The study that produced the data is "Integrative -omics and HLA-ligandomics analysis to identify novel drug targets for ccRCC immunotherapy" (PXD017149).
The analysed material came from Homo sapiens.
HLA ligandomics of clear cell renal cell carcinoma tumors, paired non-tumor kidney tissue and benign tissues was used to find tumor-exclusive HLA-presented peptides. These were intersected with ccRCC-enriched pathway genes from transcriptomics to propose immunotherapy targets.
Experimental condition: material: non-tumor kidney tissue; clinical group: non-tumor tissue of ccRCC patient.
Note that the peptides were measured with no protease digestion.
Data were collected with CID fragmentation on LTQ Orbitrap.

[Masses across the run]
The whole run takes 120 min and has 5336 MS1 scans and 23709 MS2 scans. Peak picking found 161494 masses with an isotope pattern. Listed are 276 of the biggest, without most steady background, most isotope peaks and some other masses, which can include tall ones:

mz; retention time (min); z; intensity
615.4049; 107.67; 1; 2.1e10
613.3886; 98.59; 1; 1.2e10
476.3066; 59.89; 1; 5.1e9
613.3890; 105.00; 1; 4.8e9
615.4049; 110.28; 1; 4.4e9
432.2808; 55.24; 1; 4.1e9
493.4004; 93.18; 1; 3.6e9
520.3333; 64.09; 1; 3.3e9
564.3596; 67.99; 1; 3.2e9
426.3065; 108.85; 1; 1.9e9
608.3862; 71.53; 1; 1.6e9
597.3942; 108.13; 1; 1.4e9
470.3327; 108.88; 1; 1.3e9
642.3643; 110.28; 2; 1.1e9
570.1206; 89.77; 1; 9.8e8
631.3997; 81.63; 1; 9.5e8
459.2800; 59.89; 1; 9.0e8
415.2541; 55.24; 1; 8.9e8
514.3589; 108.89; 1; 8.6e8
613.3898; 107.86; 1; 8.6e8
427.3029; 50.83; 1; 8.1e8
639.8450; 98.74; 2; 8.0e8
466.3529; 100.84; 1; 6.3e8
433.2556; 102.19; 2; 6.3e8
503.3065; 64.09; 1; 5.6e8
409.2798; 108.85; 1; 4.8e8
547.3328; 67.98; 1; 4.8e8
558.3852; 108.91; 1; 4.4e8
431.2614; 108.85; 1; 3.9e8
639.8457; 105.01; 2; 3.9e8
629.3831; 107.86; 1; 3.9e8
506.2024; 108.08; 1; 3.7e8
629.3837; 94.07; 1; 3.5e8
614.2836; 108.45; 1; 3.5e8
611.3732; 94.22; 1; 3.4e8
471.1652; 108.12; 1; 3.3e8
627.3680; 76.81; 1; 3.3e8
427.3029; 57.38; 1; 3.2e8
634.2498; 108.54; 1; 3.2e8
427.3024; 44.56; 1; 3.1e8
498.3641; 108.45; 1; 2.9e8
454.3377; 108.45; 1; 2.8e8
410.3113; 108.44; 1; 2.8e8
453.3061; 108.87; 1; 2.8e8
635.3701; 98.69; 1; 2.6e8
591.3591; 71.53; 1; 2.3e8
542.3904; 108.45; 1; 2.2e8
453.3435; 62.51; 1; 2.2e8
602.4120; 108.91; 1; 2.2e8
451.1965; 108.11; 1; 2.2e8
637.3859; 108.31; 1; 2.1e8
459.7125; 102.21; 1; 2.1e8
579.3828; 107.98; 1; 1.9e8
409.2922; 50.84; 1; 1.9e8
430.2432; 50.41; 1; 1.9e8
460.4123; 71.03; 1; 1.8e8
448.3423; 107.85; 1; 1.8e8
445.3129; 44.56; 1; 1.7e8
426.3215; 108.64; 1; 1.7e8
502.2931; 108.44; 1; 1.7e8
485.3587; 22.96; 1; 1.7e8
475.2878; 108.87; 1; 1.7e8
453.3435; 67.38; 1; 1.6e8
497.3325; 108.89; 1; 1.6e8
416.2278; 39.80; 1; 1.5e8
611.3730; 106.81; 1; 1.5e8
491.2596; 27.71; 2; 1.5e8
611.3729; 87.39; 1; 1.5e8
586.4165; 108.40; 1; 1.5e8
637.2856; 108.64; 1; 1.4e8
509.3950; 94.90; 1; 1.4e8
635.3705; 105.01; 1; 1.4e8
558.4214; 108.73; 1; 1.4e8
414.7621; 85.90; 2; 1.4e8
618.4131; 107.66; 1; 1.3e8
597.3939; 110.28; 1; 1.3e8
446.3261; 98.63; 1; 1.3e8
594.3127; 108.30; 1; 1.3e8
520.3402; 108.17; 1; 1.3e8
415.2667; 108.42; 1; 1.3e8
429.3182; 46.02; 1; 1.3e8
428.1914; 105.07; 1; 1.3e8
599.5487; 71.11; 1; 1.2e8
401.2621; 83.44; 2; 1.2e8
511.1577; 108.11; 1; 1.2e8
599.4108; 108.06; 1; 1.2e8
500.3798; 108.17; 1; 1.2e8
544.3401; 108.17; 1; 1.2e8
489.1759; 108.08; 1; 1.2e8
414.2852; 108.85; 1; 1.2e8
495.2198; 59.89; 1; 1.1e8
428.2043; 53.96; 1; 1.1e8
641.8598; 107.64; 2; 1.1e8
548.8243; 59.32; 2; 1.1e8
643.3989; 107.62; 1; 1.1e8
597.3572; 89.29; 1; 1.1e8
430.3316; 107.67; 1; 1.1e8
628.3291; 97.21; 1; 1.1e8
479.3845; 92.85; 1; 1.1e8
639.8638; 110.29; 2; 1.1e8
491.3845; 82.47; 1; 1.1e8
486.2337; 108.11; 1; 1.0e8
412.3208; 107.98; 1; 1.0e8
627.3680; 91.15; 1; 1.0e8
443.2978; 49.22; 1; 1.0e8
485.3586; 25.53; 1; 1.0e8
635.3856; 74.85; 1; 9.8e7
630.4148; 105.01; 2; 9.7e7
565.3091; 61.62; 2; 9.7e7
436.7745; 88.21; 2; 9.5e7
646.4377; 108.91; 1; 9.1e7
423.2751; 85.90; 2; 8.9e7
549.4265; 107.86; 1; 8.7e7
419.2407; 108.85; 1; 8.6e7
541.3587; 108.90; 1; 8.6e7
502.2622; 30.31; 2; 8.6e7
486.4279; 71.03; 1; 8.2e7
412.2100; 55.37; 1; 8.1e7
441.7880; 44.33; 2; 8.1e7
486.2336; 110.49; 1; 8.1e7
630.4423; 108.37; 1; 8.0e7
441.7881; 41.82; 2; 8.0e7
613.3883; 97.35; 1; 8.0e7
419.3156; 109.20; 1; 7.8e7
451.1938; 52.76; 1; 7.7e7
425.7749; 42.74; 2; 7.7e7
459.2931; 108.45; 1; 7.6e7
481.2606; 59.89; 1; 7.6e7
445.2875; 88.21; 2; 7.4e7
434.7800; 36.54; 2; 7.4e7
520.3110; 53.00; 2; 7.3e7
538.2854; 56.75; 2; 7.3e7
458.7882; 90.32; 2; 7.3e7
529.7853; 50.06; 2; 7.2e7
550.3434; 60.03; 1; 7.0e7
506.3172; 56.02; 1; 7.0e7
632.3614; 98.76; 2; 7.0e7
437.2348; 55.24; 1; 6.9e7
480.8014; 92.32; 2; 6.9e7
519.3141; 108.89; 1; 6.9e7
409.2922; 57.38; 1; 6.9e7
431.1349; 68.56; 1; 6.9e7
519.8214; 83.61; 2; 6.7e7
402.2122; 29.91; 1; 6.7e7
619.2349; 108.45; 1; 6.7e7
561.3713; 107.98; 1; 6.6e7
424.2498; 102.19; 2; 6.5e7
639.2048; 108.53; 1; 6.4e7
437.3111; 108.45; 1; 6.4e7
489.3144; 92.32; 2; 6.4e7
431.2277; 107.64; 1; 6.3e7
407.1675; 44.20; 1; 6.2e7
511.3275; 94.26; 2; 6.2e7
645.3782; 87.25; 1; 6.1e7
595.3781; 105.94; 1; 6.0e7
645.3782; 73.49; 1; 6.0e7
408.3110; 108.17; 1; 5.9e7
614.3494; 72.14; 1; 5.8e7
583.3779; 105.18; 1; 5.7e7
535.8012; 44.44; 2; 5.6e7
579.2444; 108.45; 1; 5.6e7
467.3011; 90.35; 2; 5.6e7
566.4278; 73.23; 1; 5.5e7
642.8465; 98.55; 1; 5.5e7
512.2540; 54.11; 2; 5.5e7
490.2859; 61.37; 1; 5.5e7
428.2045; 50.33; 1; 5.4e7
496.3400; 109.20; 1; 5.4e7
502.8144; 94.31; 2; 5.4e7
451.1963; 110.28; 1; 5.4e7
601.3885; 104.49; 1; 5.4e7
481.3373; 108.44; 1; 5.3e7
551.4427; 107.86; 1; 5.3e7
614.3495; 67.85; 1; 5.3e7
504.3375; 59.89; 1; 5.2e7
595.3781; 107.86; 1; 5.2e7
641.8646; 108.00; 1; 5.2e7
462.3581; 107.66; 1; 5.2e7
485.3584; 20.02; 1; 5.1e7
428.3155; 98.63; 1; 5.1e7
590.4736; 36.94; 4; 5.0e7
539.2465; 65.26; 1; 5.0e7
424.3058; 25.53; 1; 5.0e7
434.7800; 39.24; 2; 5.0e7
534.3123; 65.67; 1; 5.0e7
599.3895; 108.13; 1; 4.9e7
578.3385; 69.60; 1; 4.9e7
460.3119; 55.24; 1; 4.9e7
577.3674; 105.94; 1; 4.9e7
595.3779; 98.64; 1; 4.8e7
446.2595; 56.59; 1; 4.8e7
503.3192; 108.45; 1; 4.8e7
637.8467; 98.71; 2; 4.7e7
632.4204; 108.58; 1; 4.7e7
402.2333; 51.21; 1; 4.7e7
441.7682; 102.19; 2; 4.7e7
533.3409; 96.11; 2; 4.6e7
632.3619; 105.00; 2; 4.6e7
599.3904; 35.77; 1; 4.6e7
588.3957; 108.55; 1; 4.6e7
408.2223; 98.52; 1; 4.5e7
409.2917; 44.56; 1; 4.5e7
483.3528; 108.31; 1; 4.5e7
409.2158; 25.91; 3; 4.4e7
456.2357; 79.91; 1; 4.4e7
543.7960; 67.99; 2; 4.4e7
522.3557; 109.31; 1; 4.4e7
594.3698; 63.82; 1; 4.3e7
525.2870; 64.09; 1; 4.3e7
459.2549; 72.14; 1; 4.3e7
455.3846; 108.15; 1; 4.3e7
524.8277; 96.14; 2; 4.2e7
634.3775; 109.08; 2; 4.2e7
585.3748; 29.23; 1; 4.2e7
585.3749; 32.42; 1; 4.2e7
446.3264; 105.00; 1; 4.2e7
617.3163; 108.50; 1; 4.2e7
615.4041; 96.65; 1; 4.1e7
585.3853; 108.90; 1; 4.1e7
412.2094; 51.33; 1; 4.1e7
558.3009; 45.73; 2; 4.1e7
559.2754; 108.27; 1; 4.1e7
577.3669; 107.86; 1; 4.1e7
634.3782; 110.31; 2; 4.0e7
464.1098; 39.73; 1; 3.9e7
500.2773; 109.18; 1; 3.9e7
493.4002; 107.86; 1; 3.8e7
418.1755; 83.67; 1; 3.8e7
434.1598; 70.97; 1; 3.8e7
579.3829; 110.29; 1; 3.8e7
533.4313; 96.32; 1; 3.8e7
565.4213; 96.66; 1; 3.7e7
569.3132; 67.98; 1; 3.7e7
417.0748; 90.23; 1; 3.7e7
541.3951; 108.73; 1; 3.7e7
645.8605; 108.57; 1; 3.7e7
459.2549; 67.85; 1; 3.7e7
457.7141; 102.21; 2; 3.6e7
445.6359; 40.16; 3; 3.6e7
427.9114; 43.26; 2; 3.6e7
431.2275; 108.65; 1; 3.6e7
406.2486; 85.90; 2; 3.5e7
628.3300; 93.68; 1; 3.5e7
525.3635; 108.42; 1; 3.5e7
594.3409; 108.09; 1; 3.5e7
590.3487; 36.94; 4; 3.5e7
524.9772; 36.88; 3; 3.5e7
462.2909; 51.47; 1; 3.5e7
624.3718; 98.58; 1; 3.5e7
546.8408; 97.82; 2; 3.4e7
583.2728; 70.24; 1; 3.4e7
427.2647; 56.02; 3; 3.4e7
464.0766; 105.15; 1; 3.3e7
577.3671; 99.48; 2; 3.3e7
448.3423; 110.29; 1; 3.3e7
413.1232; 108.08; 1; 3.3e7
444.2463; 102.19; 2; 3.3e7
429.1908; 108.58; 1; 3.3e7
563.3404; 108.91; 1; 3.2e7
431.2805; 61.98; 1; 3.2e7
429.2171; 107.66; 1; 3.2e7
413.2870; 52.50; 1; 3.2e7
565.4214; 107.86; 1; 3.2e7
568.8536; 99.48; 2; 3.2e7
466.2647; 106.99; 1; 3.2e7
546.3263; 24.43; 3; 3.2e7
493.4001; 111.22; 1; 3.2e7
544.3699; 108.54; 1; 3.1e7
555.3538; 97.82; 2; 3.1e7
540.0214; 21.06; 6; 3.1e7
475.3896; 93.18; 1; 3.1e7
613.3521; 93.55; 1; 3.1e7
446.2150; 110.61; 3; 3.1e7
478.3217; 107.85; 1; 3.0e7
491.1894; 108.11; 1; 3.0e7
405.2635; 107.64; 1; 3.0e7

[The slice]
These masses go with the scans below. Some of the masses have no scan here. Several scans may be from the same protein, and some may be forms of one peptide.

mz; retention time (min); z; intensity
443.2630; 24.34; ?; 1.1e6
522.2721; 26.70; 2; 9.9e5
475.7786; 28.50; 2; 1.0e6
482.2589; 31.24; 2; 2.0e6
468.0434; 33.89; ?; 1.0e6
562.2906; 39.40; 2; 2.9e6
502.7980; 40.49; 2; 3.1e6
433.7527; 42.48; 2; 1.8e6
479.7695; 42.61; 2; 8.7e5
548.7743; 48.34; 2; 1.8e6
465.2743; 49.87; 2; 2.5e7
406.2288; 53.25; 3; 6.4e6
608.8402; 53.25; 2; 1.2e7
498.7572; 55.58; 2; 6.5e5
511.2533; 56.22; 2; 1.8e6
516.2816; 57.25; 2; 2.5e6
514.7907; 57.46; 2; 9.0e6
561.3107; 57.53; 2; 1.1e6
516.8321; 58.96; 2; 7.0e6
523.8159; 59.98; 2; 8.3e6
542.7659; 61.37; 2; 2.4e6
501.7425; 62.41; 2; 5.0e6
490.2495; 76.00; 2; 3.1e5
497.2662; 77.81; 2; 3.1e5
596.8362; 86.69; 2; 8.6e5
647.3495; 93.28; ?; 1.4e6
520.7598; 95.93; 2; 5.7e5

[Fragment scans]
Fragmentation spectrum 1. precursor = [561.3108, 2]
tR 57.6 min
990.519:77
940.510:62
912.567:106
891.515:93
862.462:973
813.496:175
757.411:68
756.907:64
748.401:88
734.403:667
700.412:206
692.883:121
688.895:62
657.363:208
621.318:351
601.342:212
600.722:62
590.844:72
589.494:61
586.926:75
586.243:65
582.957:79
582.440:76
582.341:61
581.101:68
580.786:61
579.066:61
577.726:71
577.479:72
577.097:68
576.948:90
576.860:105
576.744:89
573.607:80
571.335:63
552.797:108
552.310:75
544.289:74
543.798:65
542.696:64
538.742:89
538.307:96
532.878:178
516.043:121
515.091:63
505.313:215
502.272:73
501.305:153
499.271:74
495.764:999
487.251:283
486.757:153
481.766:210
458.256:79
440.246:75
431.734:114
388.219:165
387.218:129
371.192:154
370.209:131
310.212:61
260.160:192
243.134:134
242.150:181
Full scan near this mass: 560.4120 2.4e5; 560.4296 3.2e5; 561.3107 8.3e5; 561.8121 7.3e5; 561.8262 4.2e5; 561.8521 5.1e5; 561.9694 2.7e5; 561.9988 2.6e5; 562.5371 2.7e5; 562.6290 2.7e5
Possible identities:
1) VMRAYLQQL: almost certain
From: Actin-related protein 2/3 complex subunit 3 (ARPC3, O15145)
Fragment matches: 495.764 -> b8 2+ | 862.462 -> b7 | 734.403 -> b6 | 621.318 -> b5 | 487.251 -> b8-NH3 2+ | 260.160 -> y2 | 242.150 -> y2-H2O | 388.219 -> y3 | 371.192 -> y3-NH3 | 501.305 -> y4 | 486.757 -> b8-H2O 2+ | 243.134 -> y2-NH3 | 370.209 -> y3-H2O | 387.218 -> b3 | 431.734 -> b7 2+ | 552.797 -> parent-NH3 2+ | 458.256 -> b4 | 990.519 -> b8 | 440.246 -> b4-H2O | 552.310 -> parent-H2O 2+
Further peaks fit a co-eluting peptide: IPVLVVQAQR/2 at m/z 561.85, with 310.212 -> b3 | 502.272 -> y4 | 601.342 -> y5 | 700.412 -> y6 | 813.496 -> y7 | 912.567 -> y8

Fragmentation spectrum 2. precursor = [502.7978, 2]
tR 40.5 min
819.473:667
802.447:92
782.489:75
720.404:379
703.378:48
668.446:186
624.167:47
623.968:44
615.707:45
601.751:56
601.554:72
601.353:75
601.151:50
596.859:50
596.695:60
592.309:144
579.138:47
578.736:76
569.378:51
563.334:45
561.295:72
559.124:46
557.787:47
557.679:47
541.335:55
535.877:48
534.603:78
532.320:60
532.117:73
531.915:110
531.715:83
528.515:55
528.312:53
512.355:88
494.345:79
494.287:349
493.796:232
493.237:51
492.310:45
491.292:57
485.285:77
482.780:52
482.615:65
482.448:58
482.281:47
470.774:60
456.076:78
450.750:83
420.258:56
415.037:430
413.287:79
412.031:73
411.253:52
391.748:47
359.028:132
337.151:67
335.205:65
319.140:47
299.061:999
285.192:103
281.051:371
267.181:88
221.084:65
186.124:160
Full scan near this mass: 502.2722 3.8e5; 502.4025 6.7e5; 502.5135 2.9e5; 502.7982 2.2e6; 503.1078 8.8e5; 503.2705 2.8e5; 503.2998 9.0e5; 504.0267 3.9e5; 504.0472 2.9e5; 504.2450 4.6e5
Possible identities:
1) GKVKVGVNGF: almost certain
From: Glyceraldehyde-3-phosphate dehydrogenase (GAPDH, P04406)
Fragment matches: 819.473 -> y8 | 720.404 -> y7 | 494.287 -> parent-NH3 2+ | 493.796 -> parent-H2O 2+ | 668.446 -> b7 | 186.124 -> b2 | 592.309 -> y6 | 285.192 -> b3 | 802.447 -> y8-NH3 | 512.355 -> b5 | 267.181 -> b3-H2O | 413.287 -> b4 | 494.345 -> b5-H2O | 782.489 -> b8 | 337.151 -> y3 | 420.258 -> b9 2+ | 411.253 -> b9-H2O 2+ | 569.378 -> b6 | 493.237 -> y5 | 703.378 -> y7-NH3 | 319.140 -> y3-H2O | 391.748 -> b8 2+

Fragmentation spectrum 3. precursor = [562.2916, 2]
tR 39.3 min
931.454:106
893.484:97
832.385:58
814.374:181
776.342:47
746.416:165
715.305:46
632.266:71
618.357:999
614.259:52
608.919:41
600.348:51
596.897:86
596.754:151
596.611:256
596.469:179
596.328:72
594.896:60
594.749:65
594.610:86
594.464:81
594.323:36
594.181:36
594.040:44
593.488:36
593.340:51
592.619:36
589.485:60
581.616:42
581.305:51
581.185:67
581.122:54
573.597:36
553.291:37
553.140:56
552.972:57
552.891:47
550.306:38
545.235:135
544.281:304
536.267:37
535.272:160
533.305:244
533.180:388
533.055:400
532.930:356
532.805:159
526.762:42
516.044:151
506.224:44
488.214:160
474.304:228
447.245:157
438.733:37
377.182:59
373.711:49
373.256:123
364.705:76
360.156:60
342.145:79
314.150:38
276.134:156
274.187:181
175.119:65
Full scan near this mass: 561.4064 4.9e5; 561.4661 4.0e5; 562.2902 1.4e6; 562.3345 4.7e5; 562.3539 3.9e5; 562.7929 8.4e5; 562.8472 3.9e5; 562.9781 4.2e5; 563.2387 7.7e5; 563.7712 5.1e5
Possible identities:
1) ETFQGSTVVR: almost certain
From: ATP-binding cassette sub-family C member 6 (ABCC6, O95255)
Fragment matches: 618.357 -> y6 | 474.304 -> y4 | 274.187 -> y2 | 746.416 -> y7 | 488.214 -> b4-H2O | 447.245 -> y8 2+ | 545.235 -> b5-H2O | 373.256 -> y3 | 931.454 -> b9-H2O | 893.484 -> y8 | 364.705 -> y7-H2O 2+ | 632.266 -> b6-H2O | 175.119 -> y1 | 360.156 -> b3-H2O | 377.182 -> int(TFQ) | 832.385 -> b8-H2O | 600.348 -> y6-H2O | 373.711 -> y7 2+ | 506.224 -> b4 | 438.733 -> y8-NH3 2+ | 553.291 -> parent-H2O 2+

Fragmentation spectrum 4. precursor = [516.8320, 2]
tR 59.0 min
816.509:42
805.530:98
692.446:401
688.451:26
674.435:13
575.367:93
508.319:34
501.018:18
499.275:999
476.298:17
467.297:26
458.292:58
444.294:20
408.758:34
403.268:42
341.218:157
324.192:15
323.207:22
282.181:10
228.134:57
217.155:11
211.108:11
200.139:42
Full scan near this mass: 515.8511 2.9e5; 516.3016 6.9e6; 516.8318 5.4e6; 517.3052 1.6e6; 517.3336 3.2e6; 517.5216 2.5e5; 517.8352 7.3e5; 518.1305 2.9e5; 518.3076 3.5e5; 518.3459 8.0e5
Possible identities:
1) NLLPKLHVV: almost certain
From: Chloride intracellular channel protein 5 (CLIC5, Q9NZA1)
Fragment matches: 692.446 -> y6 | 341.218 -> b3 | 805.530 -> y7 | 575.367 -> int(PKLHV) | 458.292 -> b8 2+ | 228.134 -> b2 | 816.509 -> b7 | 200.139 -> a2 | 403.268 -> y7 2+ | 408.758 -> b7 2+ | 508.319 -> parent-NH3 2+ | 467.297 -> y4 | 323.207 -> b3-H2O | 476.298 -> int(PKLH) | 324.192 -> b3-NH3 | 211.108 -> b2-NH3 | 217.155 -> y2

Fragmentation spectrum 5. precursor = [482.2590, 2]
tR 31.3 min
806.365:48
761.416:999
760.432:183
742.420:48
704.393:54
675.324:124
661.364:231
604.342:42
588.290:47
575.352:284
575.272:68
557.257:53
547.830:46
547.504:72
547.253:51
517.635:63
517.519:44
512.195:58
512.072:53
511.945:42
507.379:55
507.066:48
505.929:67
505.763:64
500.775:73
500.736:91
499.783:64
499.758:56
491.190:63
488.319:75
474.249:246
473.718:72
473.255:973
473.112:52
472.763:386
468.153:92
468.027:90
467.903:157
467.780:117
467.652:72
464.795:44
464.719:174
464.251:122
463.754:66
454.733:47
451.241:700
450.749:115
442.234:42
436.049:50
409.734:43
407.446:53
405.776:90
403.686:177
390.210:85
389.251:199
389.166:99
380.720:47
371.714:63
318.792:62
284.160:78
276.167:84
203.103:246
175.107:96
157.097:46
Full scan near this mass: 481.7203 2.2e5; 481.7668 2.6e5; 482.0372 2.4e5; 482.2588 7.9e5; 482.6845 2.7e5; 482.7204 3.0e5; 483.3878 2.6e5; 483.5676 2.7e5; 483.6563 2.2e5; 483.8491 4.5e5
Possible identities:
1) TTGESVITR: almost certain
From: Importin subunit alpha-7 (KPNA6, O60684)
Fragment matches: 761.416 -> y7 | 473.255 -> parent-H2O 2+ | 575.352 -> y5 | 203.103 -> b2 | 389.251 -> y3 | 389.166 -> b4 | 175.107 -> a2 | 276.167 -> y2 | 488.319 -> y4 | 575.272 -> b6 | 704.393 -> y6 | 557.257 -> b6-H2O

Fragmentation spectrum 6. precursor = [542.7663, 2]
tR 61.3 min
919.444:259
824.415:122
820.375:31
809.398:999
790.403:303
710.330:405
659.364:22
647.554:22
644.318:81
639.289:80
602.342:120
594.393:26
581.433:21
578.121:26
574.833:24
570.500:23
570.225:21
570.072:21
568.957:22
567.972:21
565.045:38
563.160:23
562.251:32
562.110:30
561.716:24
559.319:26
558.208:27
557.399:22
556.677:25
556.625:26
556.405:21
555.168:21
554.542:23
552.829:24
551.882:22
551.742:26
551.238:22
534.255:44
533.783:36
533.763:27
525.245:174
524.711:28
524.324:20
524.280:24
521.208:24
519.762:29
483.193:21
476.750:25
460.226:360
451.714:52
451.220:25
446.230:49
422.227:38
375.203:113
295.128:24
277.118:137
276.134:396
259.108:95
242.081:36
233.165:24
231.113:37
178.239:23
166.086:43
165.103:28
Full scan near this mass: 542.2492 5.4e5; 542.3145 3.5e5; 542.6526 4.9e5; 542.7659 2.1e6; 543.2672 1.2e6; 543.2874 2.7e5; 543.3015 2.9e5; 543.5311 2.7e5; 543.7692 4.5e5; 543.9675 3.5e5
Possible identities:
1) FQVARGMEF: almost certain
From: Vascular endothelial growth factor receptor 3 (FLT4, P35916) (or a close relative)
Fragment matches: 809.398 -> y7 | 710.330 -> y6 | 276.134 -> b2 | 460.226 -> b8 2+ | 790.403 -> b7 | 919.444 -> b8 | 277.118 -> y2-H2O | 602.342 -> b5 | 375.203 -> b3 | 259.108 -> b2-NH3 | 639.289 -> y5 | 451.714 -> b8-NH3 2+ | 534.255 -> parent-NH3 2+ | 166.086 -> y1 | 533.763 -> parent-H2O 2+ | 451.220 -> b8-H2O 2+ | 295.128 -> y2 | 659.364 -> b6 | 483.193 -> y4

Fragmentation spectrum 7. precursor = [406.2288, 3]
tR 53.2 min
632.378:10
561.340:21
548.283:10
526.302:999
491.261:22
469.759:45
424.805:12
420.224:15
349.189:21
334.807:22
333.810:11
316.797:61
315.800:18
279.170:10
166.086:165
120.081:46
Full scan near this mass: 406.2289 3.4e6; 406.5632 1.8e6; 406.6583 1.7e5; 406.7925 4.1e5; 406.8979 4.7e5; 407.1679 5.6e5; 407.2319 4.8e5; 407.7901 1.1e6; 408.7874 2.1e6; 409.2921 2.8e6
Possible identities:
1) KQYAGKYVLF: almost certain
From: Glutathione peroxidase 3 (GPX3, P22352)
Fragment matches: 526.302 -> b9 2+ | 166.086 -> y1 | 120.081 -> b2-H2O 2+ | 469.759 -> b8 2+ | 491.261 -> b4 | 349.189 -> int(GKY) | 420.224 -> b3 | 548.283 -> b5 | 279.170 -> y2

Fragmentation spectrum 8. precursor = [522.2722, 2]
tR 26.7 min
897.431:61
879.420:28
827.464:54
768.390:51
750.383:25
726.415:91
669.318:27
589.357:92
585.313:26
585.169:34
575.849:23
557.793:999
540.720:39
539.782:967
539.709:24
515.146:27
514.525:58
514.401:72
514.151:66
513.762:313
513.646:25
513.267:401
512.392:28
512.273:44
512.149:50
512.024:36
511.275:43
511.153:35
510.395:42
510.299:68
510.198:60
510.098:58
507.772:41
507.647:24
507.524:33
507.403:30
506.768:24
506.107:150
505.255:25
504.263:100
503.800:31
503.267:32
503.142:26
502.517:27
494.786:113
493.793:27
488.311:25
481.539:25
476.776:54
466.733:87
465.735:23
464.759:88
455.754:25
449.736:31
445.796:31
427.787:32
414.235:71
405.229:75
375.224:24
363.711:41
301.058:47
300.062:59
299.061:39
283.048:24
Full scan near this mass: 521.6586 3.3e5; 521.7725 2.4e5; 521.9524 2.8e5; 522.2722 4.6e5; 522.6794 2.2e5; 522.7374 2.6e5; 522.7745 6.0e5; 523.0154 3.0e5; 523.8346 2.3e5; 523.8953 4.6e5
Possible identities:
1) DTTHTLVEK: almost certain
From: 4-hydroxyphenylpyruvate dioxygenase (HPD, P32754)
Fragment matches: 513.267 -> parent-H2O 2+ | 513.762 -> parent-NH3 2+ | 589.357 -> y5 | 726.415 -> y6 | 464.759 -> y8 2+ | 405.229 -> y7-H2O 2+ | 414.235 -> y7 2+ | 897.431 -> b8 | 827.464 -> y7 | 768.390 -> b7 | 363.711 -> y6 2+ | 879.420 -> b8-H2O | 669.318 -> b6 | 455.754 -> y8-H2O 2+ | 488.311 -> y4 | 750.383 -> b7-H2O | 375.224 -> y3

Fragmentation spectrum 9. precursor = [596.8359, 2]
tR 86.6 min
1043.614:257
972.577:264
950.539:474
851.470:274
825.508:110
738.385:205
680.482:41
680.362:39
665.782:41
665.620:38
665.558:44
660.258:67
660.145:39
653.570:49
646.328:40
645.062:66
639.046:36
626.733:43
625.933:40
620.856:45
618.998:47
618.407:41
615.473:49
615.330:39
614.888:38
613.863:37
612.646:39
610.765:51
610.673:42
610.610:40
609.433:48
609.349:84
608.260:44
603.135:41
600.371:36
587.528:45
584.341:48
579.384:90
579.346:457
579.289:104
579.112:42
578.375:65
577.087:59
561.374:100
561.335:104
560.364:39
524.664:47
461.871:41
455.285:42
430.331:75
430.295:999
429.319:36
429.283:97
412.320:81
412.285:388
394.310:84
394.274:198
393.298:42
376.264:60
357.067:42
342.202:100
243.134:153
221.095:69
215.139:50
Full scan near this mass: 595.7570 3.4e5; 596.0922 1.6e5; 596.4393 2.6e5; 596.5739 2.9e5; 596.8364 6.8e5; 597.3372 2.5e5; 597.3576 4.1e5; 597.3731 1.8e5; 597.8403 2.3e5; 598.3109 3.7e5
Possible identities:
1) IEVIEKLFAM: almost certain
From: Endothelial PAS domain-containing protein 1 (EPAS1, Q99814)
Fragment matches: 950.539 -> y8 | 851.470 -> y7 | 972.577 -> b8 | 1043.614 -> b9 | 738.385 -> y6 | 243.134 -> b2 | 825.508 -> b7 | 342.202 -> b3 | 609.349 -> y5 | 221.095 -> y2 | 215.139 -> a2 | 455.285 -> b4

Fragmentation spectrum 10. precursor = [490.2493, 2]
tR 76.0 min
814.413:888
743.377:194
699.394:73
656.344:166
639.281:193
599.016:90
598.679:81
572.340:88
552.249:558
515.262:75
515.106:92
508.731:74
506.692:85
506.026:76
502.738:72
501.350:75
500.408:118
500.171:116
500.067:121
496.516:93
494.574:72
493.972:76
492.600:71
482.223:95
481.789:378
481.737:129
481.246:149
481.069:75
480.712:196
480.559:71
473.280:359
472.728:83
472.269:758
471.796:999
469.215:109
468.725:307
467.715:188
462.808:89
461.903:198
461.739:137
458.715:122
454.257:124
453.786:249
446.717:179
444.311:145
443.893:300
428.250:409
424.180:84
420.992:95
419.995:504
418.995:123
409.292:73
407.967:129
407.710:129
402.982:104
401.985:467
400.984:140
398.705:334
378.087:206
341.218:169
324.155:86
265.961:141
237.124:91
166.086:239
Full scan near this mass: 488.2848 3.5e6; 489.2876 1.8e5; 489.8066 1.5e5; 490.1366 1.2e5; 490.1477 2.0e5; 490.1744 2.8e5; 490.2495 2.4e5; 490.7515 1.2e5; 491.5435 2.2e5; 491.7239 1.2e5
Possible identities:
1) VQISPMSAF: almost certain
From: E3 ubiquitin-protein ligase HECW1 (HECW1, Q76N89) (or a close relative)
Fragment matches: 814.413 -> b8 | 552.249 -> y5 | 428.250 -> b4 | 166.086 -> y1 | 743.377 -> b7 | 639.281 -> y6 | 341.218 -> b3 | 656.344 -> b6 | 481.246 -> parent-H2O 2+ | 481.737 -> parent-NH3 2+ | 237.124 -> y2 | 324.155 -> y3

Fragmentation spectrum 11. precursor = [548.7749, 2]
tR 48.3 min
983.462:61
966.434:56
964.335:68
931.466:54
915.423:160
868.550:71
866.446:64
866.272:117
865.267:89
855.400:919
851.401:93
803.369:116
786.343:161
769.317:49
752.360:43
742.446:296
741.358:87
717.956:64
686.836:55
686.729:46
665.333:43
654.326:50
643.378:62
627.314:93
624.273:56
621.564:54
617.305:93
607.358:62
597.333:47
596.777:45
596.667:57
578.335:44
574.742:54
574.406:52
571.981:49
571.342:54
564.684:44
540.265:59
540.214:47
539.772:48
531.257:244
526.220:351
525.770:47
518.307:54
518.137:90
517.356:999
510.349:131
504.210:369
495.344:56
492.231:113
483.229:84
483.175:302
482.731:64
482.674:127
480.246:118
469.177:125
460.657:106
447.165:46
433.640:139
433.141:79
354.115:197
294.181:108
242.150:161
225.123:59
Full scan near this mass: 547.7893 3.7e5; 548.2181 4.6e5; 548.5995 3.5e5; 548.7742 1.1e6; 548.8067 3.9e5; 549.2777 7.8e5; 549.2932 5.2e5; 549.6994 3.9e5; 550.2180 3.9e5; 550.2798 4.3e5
Possible identities:
1) IQNNFGEKF: almost certain
From: GTPase IMAP family member 8 (GIMAP8, Q8ND71)
Fragment matches: 855.400 -> y7 | 242.150 -> b2 | 786.343 -> b7-NH3 | 480.246 -> y4 | 803.369 -> b7 | 492.231 -> y8 2+ | 294.181 -> y2 | 617.305 -> b5 | 627.314 -> y5 | 741.358 -> y6 | 483.229 -> y8-H2O 2+ | 983.462 -> y8 | 225.123 -> b2-NH3 | 540.265 -> parent-NH3 2+ | 966.434 -> y8-NH3 | 931.466 -> b8 | 539.772 -> parent-H2O 2+

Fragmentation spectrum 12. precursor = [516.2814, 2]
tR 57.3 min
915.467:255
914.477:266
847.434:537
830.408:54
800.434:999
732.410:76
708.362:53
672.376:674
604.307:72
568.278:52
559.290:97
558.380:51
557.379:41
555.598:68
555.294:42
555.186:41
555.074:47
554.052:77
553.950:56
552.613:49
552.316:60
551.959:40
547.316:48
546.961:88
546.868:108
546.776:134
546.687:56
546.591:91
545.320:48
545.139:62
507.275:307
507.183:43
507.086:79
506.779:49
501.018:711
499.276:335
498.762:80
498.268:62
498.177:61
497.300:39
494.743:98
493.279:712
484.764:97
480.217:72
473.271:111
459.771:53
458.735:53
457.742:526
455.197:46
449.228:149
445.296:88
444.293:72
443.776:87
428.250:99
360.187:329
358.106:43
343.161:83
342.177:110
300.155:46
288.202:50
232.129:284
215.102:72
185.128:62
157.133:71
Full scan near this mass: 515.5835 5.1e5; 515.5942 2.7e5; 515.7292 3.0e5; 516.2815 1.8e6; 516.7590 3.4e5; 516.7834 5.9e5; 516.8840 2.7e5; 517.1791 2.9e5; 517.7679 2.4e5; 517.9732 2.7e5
Possible identities:
1) ALDKMLQNV: almost certain
From: Dipeptidyl peptidase 4 (DPP4, P27487)
Fragment matches: 800.434 -> b7 | 672.376 -> b6 | 847.434 -> y7 | 457.742 -> b8 2+ | 360.187 -> y3 | 507.275 -> parent-H2O 2+ | 232.129 -> y2 | 914.477 -> b8 | 449.228 -> b8-NH3 2+ | 473.271 -> y4 | 342.177 -> y3-H2O | 428.250 -> b4 | 559.290 -> b5 | 343.161 -> y3-NH3 | 732.410 -> y6 | 215.102 -> y2-NH3 | 604.307 -> y5 | 157.133 -> a2 | 185.128 -> b2 | 830.408 -> y7-NH3 | 300.155 -> b3

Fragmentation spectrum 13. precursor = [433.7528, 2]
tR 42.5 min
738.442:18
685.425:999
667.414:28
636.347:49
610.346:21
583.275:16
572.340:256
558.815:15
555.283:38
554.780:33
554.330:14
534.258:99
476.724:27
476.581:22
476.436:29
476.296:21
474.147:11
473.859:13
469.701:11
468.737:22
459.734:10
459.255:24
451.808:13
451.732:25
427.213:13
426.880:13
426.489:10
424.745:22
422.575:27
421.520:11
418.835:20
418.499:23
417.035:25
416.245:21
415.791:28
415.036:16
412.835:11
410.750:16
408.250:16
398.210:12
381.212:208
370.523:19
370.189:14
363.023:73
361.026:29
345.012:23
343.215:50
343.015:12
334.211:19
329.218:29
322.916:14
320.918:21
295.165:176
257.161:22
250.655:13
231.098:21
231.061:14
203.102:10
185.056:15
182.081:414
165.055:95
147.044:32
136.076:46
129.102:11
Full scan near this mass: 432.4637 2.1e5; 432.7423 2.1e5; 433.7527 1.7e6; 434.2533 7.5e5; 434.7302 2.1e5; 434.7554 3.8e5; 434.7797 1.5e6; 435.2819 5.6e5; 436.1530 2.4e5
Possible identities:
1) AGKTTILY: highly likely
2) AGKTTLLY: less likely
From: ADP-ribosylation factor 1 (ARF1, P84077) (or a close relative)
Fragment matches (best match): 685.425 -> b7 | 182.081 -> y1 | 572.340 -> b6 | 295.165 -> y2 | 343.215 -> b7 2+ | 136.076 -> Imm-Y | 667.414 -> b7-H2O | 459.255 -> b5 | 257.161 -> b3 | 424.745 -> parent-H2O 2+ | 610.346 -> y5 | 334.211 -> b7-H2O 2+ | 738.442 -> y6 | 408.250 -> y3 | 554.330 -> b6-H2O | 203.102 -> int(TT)

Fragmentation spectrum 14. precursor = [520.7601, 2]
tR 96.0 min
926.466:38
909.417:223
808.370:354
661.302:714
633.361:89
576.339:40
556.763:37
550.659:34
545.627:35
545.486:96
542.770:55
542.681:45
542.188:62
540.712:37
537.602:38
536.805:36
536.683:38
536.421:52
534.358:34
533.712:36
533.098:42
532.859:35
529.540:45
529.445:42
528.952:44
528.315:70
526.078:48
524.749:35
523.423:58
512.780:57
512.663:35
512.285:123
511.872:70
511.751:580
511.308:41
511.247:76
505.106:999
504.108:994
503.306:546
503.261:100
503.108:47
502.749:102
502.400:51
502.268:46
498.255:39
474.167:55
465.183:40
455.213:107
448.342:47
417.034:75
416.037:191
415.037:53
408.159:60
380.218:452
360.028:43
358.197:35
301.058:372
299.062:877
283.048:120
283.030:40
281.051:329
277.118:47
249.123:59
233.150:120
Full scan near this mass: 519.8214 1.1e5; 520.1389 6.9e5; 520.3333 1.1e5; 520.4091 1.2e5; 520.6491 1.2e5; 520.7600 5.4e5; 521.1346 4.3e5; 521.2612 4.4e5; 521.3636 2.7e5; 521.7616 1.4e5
Possible identities:
1) FEMGPVFTL: almost certain
From: Cytochrome c oxidase subunit 2 (MT-CO2, P00403)
Fragment matches: 661.302 -> b6 | 511.751 -> parent-H2O 2+ | 380.218 -> y3 | 808.370 -> b7 | 909.417 -> b8 | 233.150 -> y2 | 633.361 -> y6 | 408.159 -> b3 | 249.123 -> a2 | 277.118 -> b2 | 465.183 -> b4 | 576.339 -> y5

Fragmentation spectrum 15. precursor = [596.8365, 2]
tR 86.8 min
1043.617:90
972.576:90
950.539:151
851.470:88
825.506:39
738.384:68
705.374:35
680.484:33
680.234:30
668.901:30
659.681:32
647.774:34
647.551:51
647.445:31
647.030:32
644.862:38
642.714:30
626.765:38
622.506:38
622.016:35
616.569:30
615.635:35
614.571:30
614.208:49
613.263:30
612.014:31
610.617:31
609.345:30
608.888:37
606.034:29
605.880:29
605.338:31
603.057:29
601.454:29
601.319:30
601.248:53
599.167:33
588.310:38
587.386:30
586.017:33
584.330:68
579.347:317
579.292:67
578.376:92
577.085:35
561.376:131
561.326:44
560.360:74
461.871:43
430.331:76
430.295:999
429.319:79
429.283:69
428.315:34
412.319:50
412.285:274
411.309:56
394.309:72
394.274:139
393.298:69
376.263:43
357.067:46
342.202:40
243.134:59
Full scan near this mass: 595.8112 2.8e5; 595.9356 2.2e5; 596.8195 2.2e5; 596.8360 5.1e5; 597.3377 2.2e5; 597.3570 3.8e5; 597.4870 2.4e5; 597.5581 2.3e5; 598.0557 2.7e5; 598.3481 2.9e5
Same precursor as scan 9 and at about the same time. Recurring here: scan 9's b3, b7, b8, b9, y5, y6, y7 and y8.
Possible identities:
1) IEVIEKLFAM: almost certain
From: Endothelial PAS domain-containing protein 1 (EPAS1, Q99814)
Fragment matches: 950.539 -> y8 | 972.576 -> b8 | 1043.617 -> b9 | 851.470 -> y7 | 584.330 -> b5 | 738.384 -> y6 | 243.134 -> b2 | 342.202 -> b3 | 825.506 -> b7 | 609.345 -> y5

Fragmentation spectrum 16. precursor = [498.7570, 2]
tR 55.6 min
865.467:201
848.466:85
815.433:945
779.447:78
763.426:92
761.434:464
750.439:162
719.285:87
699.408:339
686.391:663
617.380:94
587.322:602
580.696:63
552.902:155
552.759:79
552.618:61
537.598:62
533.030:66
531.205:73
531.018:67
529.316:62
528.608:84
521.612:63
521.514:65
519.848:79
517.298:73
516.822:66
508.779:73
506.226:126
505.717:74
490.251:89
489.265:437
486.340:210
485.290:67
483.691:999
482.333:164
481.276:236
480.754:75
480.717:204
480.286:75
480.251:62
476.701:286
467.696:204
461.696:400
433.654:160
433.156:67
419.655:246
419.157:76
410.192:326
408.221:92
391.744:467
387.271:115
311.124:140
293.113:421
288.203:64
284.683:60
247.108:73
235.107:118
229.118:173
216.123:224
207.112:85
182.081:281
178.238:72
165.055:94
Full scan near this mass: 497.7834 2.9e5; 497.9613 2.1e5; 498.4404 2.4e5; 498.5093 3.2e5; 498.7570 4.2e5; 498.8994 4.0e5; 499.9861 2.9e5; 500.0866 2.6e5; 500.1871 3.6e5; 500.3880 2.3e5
Possible identities:
1) MDKLVVEY: almost certain
From: Monoacylglycerol lipase ABHD2 (ABHD2, P08910)
Fragment matches: 815.433 -> b7 | 686.391 -> b6 | 587.322 -> b5 | 293.113 -> y2-H2O | 410.192 -> y3 | 182.081 -> y1 | 865.467 -> y7 | 750.439 -> y6 | 311.124 -> y2 | 408.221 -> b7 2+

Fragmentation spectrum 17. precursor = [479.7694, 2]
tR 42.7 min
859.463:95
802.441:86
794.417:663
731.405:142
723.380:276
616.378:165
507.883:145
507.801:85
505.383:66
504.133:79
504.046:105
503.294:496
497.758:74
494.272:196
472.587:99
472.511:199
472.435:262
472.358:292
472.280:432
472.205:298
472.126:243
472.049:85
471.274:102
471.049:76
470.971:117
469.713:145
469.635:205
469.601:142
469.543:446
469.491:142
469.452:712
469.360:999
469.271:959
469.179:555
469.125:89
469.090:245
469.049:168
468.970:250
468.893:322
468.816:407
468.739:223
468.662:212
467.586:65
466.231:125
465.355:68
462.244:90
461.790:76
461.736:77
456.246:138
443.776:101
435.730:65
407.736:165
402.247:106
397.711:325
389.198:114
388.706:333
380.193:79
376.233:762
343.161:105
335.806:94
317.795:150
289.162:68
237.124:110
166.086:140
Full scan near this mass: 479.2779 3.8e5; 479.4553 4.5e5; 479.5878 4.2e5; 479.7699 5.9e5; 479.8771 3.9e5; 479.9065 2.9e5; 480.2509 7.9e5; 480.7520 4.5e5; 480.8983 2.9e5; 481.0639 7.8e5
Possible identities:
1) VGADITINR: highly likely
From: 60 kDa lysophospholipase (ASPG, Q86U10)
Fragment matches: 503.294 -> y4 | 616.378 -> y5 | 731.405 -> y6 | 456.246 -> b5 | 402.247 -> y3 | 343.161 -> b4 | 859.463 -> y8 | 802.441 -> y7 | 289.162 -> y2

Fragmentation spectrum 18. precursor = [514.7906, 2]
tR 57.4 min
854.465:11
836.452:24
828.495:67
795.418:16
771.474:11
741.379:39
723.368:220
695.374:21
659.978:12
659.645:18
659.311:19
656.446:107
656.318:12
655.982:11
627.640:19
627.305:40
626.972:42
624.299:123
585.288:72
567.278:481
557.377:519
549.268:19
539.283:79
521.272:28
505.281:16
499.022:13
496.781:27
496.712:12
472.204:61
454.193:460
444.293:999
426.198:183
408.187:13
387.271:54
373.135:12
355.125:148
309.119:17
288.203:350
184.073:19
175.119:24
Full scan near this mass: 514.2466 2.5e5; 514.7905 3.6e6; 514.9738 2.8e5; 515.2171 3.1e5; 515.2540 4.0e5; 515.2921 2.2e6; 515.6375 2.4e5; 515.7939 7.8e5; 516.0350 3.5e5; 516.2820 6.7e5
Possible identities:
1) EAGDVIGVLR: almost certain
From: Nitric oxide synthase 3 (NOS3, P29474)
Fragment matches: 444.293 -> y4 | 557.377 -> y5 | 567.278 -> b6-H2O | 454.193 -> b5-H2O | 288.203 -> y2 | 723.368 -> b8-H2O | 355.125 -> b4-H2O | 624.299 -> b7-H2O | 656.446 -> y6 | 585.288 -> b6 | 828.495 -> y8 | 472.204 -> b5 | 387.271 -> y3 | 741.379 -> b8 | 175.119 -> y1 | 836.452 -> b9-H2O | 373.135 -> b4 | 854.465 -> b9 | 771.474 -> y7

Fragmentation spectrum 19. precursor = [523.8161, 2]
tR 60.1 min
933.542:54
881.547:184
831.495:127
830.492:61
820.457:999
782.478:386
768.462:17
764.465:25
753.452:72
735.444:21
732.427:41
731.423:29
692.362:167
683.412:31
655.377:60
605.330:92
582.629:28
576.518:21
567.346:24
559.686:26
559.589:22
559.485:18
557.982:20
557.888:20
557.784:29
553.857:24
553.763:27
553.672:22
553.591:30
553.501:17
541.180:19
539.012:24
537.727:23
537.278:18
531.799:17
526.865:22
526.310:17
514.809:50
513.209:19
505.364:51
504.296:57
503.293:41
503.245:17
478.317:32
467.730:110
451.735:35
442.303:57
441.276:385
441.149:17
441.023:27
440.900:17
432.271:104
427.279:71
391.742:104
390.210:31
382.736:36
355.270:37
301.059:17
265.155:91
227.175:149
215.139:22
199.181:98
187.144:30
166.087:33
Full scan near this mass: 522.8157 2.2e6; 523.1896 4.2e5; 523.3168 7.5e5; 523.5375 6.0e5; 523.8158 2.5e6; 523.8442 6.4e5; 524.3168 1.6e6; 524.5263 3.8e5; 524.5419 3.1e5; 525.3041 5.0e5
Possible identities:
1) ILKSPGSVVF: almost certain
From: Renin receptor (ATP6AP2, O75787)
Fragment matches: 820.457 -> y8 | 782.478 -> b8 | 441.276 -> b9 2+ | 881.547 -> b9 | 692.362 -> y7 | 227.175 -> b2 | 391.742 -> b8 2+ | 432.271 -> b9-H2O 2+ | 199.181 -> a2 | 605.330 -> y6 | 265.155 -> y2 | 442.303 -> b4 | 933.542 -> y9 | 514.809 -> parent-H2O 2+ | 355.270 -> b3 | 382.736 -> b8-H2O 2+ | 166.087 -> y1 | 683.412 -> b7 | 764.465 -> b8-H2O

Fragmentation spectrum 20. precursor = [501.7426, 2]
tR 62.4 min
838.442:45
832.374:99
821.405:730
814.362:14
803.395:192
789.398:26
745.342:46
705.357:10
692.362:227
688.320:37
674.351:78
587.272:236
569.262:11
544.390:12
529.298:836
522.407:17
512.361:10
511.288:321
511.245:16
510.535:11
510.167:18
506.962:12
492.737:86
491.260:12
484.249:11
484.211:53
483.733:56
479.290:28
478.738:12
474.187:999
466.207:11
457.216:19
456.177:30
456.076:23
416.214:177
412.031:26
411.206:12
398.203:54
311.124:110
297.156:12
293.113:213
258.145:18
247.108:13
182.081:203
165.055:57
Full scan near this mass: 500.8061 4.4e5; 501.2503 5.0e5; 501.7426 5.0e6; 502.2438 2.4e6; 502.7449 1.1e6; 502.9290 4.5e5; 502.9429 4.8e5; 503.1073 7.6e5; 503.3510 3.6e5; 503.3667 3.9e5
Possible identities:
1) GISGTIYEY: almost certain
From: Glutathione peroxidase 3 (GPX3, P22352)
Fragment matches: 474.187 -> y3 | 529.298 -> b6 | 821.405 -> b8 | 511.288 -> b6-H2O | 587.272 -> y4 | 692.362 -> b7 | 293.113 -> y2-H2O | 182.081 -> y1 | 803.395 -> b8-H2O | 416.214 -> b5 | 311.124 -> y2 | 832.374 -> y7 | 492.737 -> parent-H2O 2+ | 674.351 -> b7-H2O | 398.203 -> b5-H2O | 745.342 -> y6 | 688.320 -> y5 | 456.177 -> y3-H2O | 258.145 -> b3 | 814.362 -> y7-H2O | 297.156 -> b4-H2O | 569.262 -> y4-H2O

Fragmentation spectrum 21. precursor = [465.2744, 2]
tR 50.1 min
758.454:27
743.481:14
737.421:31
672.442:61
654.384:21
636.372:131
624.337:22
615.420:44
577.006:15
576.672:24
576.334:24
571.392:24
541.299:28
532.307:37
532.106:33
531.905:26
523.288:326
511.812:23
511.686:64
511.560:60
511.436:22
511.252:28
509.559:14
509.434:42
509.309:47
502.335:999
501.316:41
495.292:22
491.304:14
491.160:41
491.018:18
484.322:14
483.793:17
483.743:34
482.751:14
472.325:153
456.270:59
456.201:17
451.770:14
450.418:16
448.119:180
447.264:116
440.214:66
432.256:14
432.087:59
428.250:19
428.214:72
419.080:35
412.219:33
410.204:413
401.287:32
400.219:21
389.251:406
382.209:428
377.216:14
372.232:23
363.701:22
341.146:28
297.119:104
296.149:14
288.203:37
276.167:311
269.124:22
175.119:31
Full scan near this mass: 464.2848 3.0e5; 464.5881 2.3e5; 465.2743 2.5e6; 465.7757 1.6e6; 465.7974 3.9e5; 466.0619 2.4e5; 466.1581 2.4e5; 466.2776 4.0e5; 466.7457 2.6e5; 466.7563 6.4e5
Possible identities:
1) EGAGILLTR: almost certain
From: Mitochondrial import inner membrane translocase subunit Tim17-A (TIMM17A, Q99595)
Fragment matches: 502.335 -> y4 | 410.204 -> b5-H2O | 389.251 -> y3 | 523.288 -> b6-H2O | 276.167 -> y2 | 636.372 -> b7-H2O | 297.119 -> b4-H2O | 428.214 -> b5 | 672.442 -> y6 | 456.270 -> parent-H2O 2+ | 615.420 -> y5 | 737.421 -> b8-H2O | 175.119 -> y1 | 541.299 -> b6 | 400.219 -> a5 | 654.384 -> b7 | 484.322 -> y4-H2O | 743.481 -> y7

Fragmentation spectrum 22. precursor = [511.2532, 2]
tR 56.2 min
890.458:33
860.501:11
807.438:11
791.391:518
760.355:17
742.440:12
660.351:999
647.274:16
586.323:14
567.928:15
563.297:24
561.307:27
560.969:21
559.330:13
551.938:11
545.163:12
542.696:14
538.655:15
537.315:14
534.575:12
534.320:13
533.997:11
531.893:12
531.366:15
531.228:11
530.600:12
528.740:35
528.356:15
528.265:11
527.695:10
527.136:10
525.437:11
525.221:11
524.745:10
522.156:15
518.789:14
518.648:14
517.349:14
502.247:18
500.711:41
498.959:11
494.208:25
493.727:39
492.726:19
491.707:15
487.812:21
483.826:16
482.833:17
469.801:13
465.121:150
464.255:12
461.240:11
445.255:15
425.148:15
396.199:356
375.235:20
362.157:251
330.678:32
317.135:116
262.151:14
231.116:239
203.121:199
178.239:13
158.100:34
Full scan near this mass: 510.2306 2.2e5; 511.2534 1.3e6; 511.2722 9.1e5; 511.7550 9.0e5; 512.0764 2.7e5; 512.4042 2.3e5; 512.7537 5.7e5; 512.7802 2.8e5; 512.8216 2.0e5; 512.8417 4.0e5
Possible identities:
1) MVMPGMISR: almost certain
From: Sodium/glucose cotransporter 2 (SLC5A2, P31639) (or a close relative)
Fragment matches: 660.351 -> y6 | 791.391 -> y7 | 396.199 -> y7 2+ | 362.157 -> b3 | 231.116 -> b2 | 203.121 -> a2 | 890.458 -> y8 | 330.678 -> y6 2+ | 563.297 -> y5 | 375.235 -> y3 | 502.247 -> parent-H2O 2+ | 760.355 -> b7 | 647.274 -> b6 | 262.151 -> y2

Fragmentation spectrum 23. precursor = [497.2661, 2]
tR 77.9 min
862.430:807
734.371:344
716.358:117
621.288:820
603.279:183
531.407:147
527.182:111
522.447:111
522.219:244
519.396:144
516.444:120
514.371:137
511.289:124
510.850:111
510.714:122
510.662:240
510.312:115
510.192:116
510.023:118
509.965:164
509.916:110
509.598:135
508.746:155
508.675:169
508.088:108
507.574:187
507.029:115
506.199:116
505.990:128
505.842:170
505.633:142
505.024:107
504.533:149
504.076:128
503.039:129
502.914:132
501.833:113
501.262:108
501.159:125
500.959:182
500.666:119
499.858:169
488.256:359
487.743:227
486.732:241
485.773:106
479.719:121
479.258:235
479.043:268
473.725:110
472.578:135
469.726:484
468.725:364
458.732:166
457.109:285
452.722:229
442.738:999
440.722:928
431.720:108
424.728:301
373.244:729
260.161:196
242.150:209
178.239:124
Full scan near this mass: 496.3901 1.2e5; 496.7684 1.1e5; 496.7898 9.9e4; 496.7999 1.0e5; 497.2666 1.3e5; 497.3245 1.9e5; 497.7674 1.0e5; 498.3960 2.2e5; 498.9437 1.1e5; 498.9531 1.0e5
Possible identities:
1) FADSTVLQL: highly likely
From: Nucleoside diphosphate phosphatase ENTPD5 (ENTPD5, O75356)
Fragment matches: 621.288 -> b6 | 862.430 -> b8 | 373.244 -> y3 | 488.256 -> parent-H2O 2+ | 734.371 -> b7 | 522.219 -> b5 | 242.150 -> y2-H2O | 260.161 -> y2 | 603.279 -> b6-H2O | 716.358 -> b7-H2O

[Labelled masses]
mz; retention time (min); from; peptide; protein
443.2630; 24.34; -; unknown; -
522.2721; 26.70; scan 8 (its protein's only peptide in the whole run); DTTHTLVEK; HPD (rests on one peptide)
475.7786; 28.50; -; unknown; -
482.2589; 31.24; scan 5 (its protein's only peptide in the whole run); TTGESVITR; KPNA6 (rests on one peptide)
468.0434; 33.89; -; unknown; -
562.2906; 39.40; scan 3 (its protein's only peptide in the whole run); ETFQGSTVVR; ABCC6 (rests on one peptide)
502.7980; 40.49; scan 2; GKVKVGVNGF; GAPDH
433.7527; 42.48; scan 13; AGKTTILY; ARF1 (or a close relative)
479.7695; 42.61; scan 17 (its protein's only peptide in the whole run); VGADITINR; ASPG (rests on one peptide)
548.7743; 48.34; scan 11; IQNNFGEKF; GIMAP8
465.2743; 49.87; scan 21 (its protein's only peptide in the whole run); EGAGILLTR; TIMM17A (rests on one peptide)
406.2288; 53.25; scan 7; KQYAGKYVLF; GPX3
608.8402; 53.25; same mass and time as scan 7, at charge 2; KQYAGKYVLF; GPX3
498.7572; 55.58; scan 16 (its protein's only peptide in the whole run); MDKLVVEY; ABHD2 (rests on one peptide)
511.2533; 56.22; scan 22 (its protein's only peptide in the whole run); MVMPGMISR; SLC5A2 (or a close relative) (rests on one peptide)
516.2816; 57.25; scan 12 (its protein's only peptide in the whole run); ALDKMLQNV; DPP4 (rests on one peptide)
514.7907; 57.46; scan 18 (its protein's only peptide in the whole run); EAGDVIGVLR; NOS3 (rests on one peptide)
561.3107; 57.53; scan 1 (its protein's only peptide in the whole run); VMRAYLQQL; ARPC3 (rests on one peptide)
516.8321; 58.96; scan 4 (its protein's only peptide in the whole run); NLLPKLHVV; CLIC5 (rests on one peptide)
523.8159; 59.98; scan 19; ILKSPGSVVF; ATP6AP2
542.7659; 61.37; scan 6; FQVARGMEF; FLT4 (or a close relative)
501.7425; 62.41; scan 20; GISGTIYEY; GPX3
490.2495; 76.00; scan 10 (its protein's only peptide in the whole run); VQISPMSAF; HECW1 (or a close relative) (rests on one peptide)
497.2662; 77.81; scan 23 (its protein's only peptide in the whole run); FADSTVLQL; ENTPD5 (rests on one peptide)
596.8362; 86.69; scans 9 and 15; IEVIEKLFAM; EPAS1
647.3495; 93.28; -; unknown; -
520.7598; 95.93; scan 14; FEMGPVFTL; MT-CO2

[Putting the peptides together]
- Scans 7 and 20: 2 peptides of Glutathione peroxidase 3 (GPX3, P22352). These scans cover residues 35-43 and 57-66 of its 226 residues.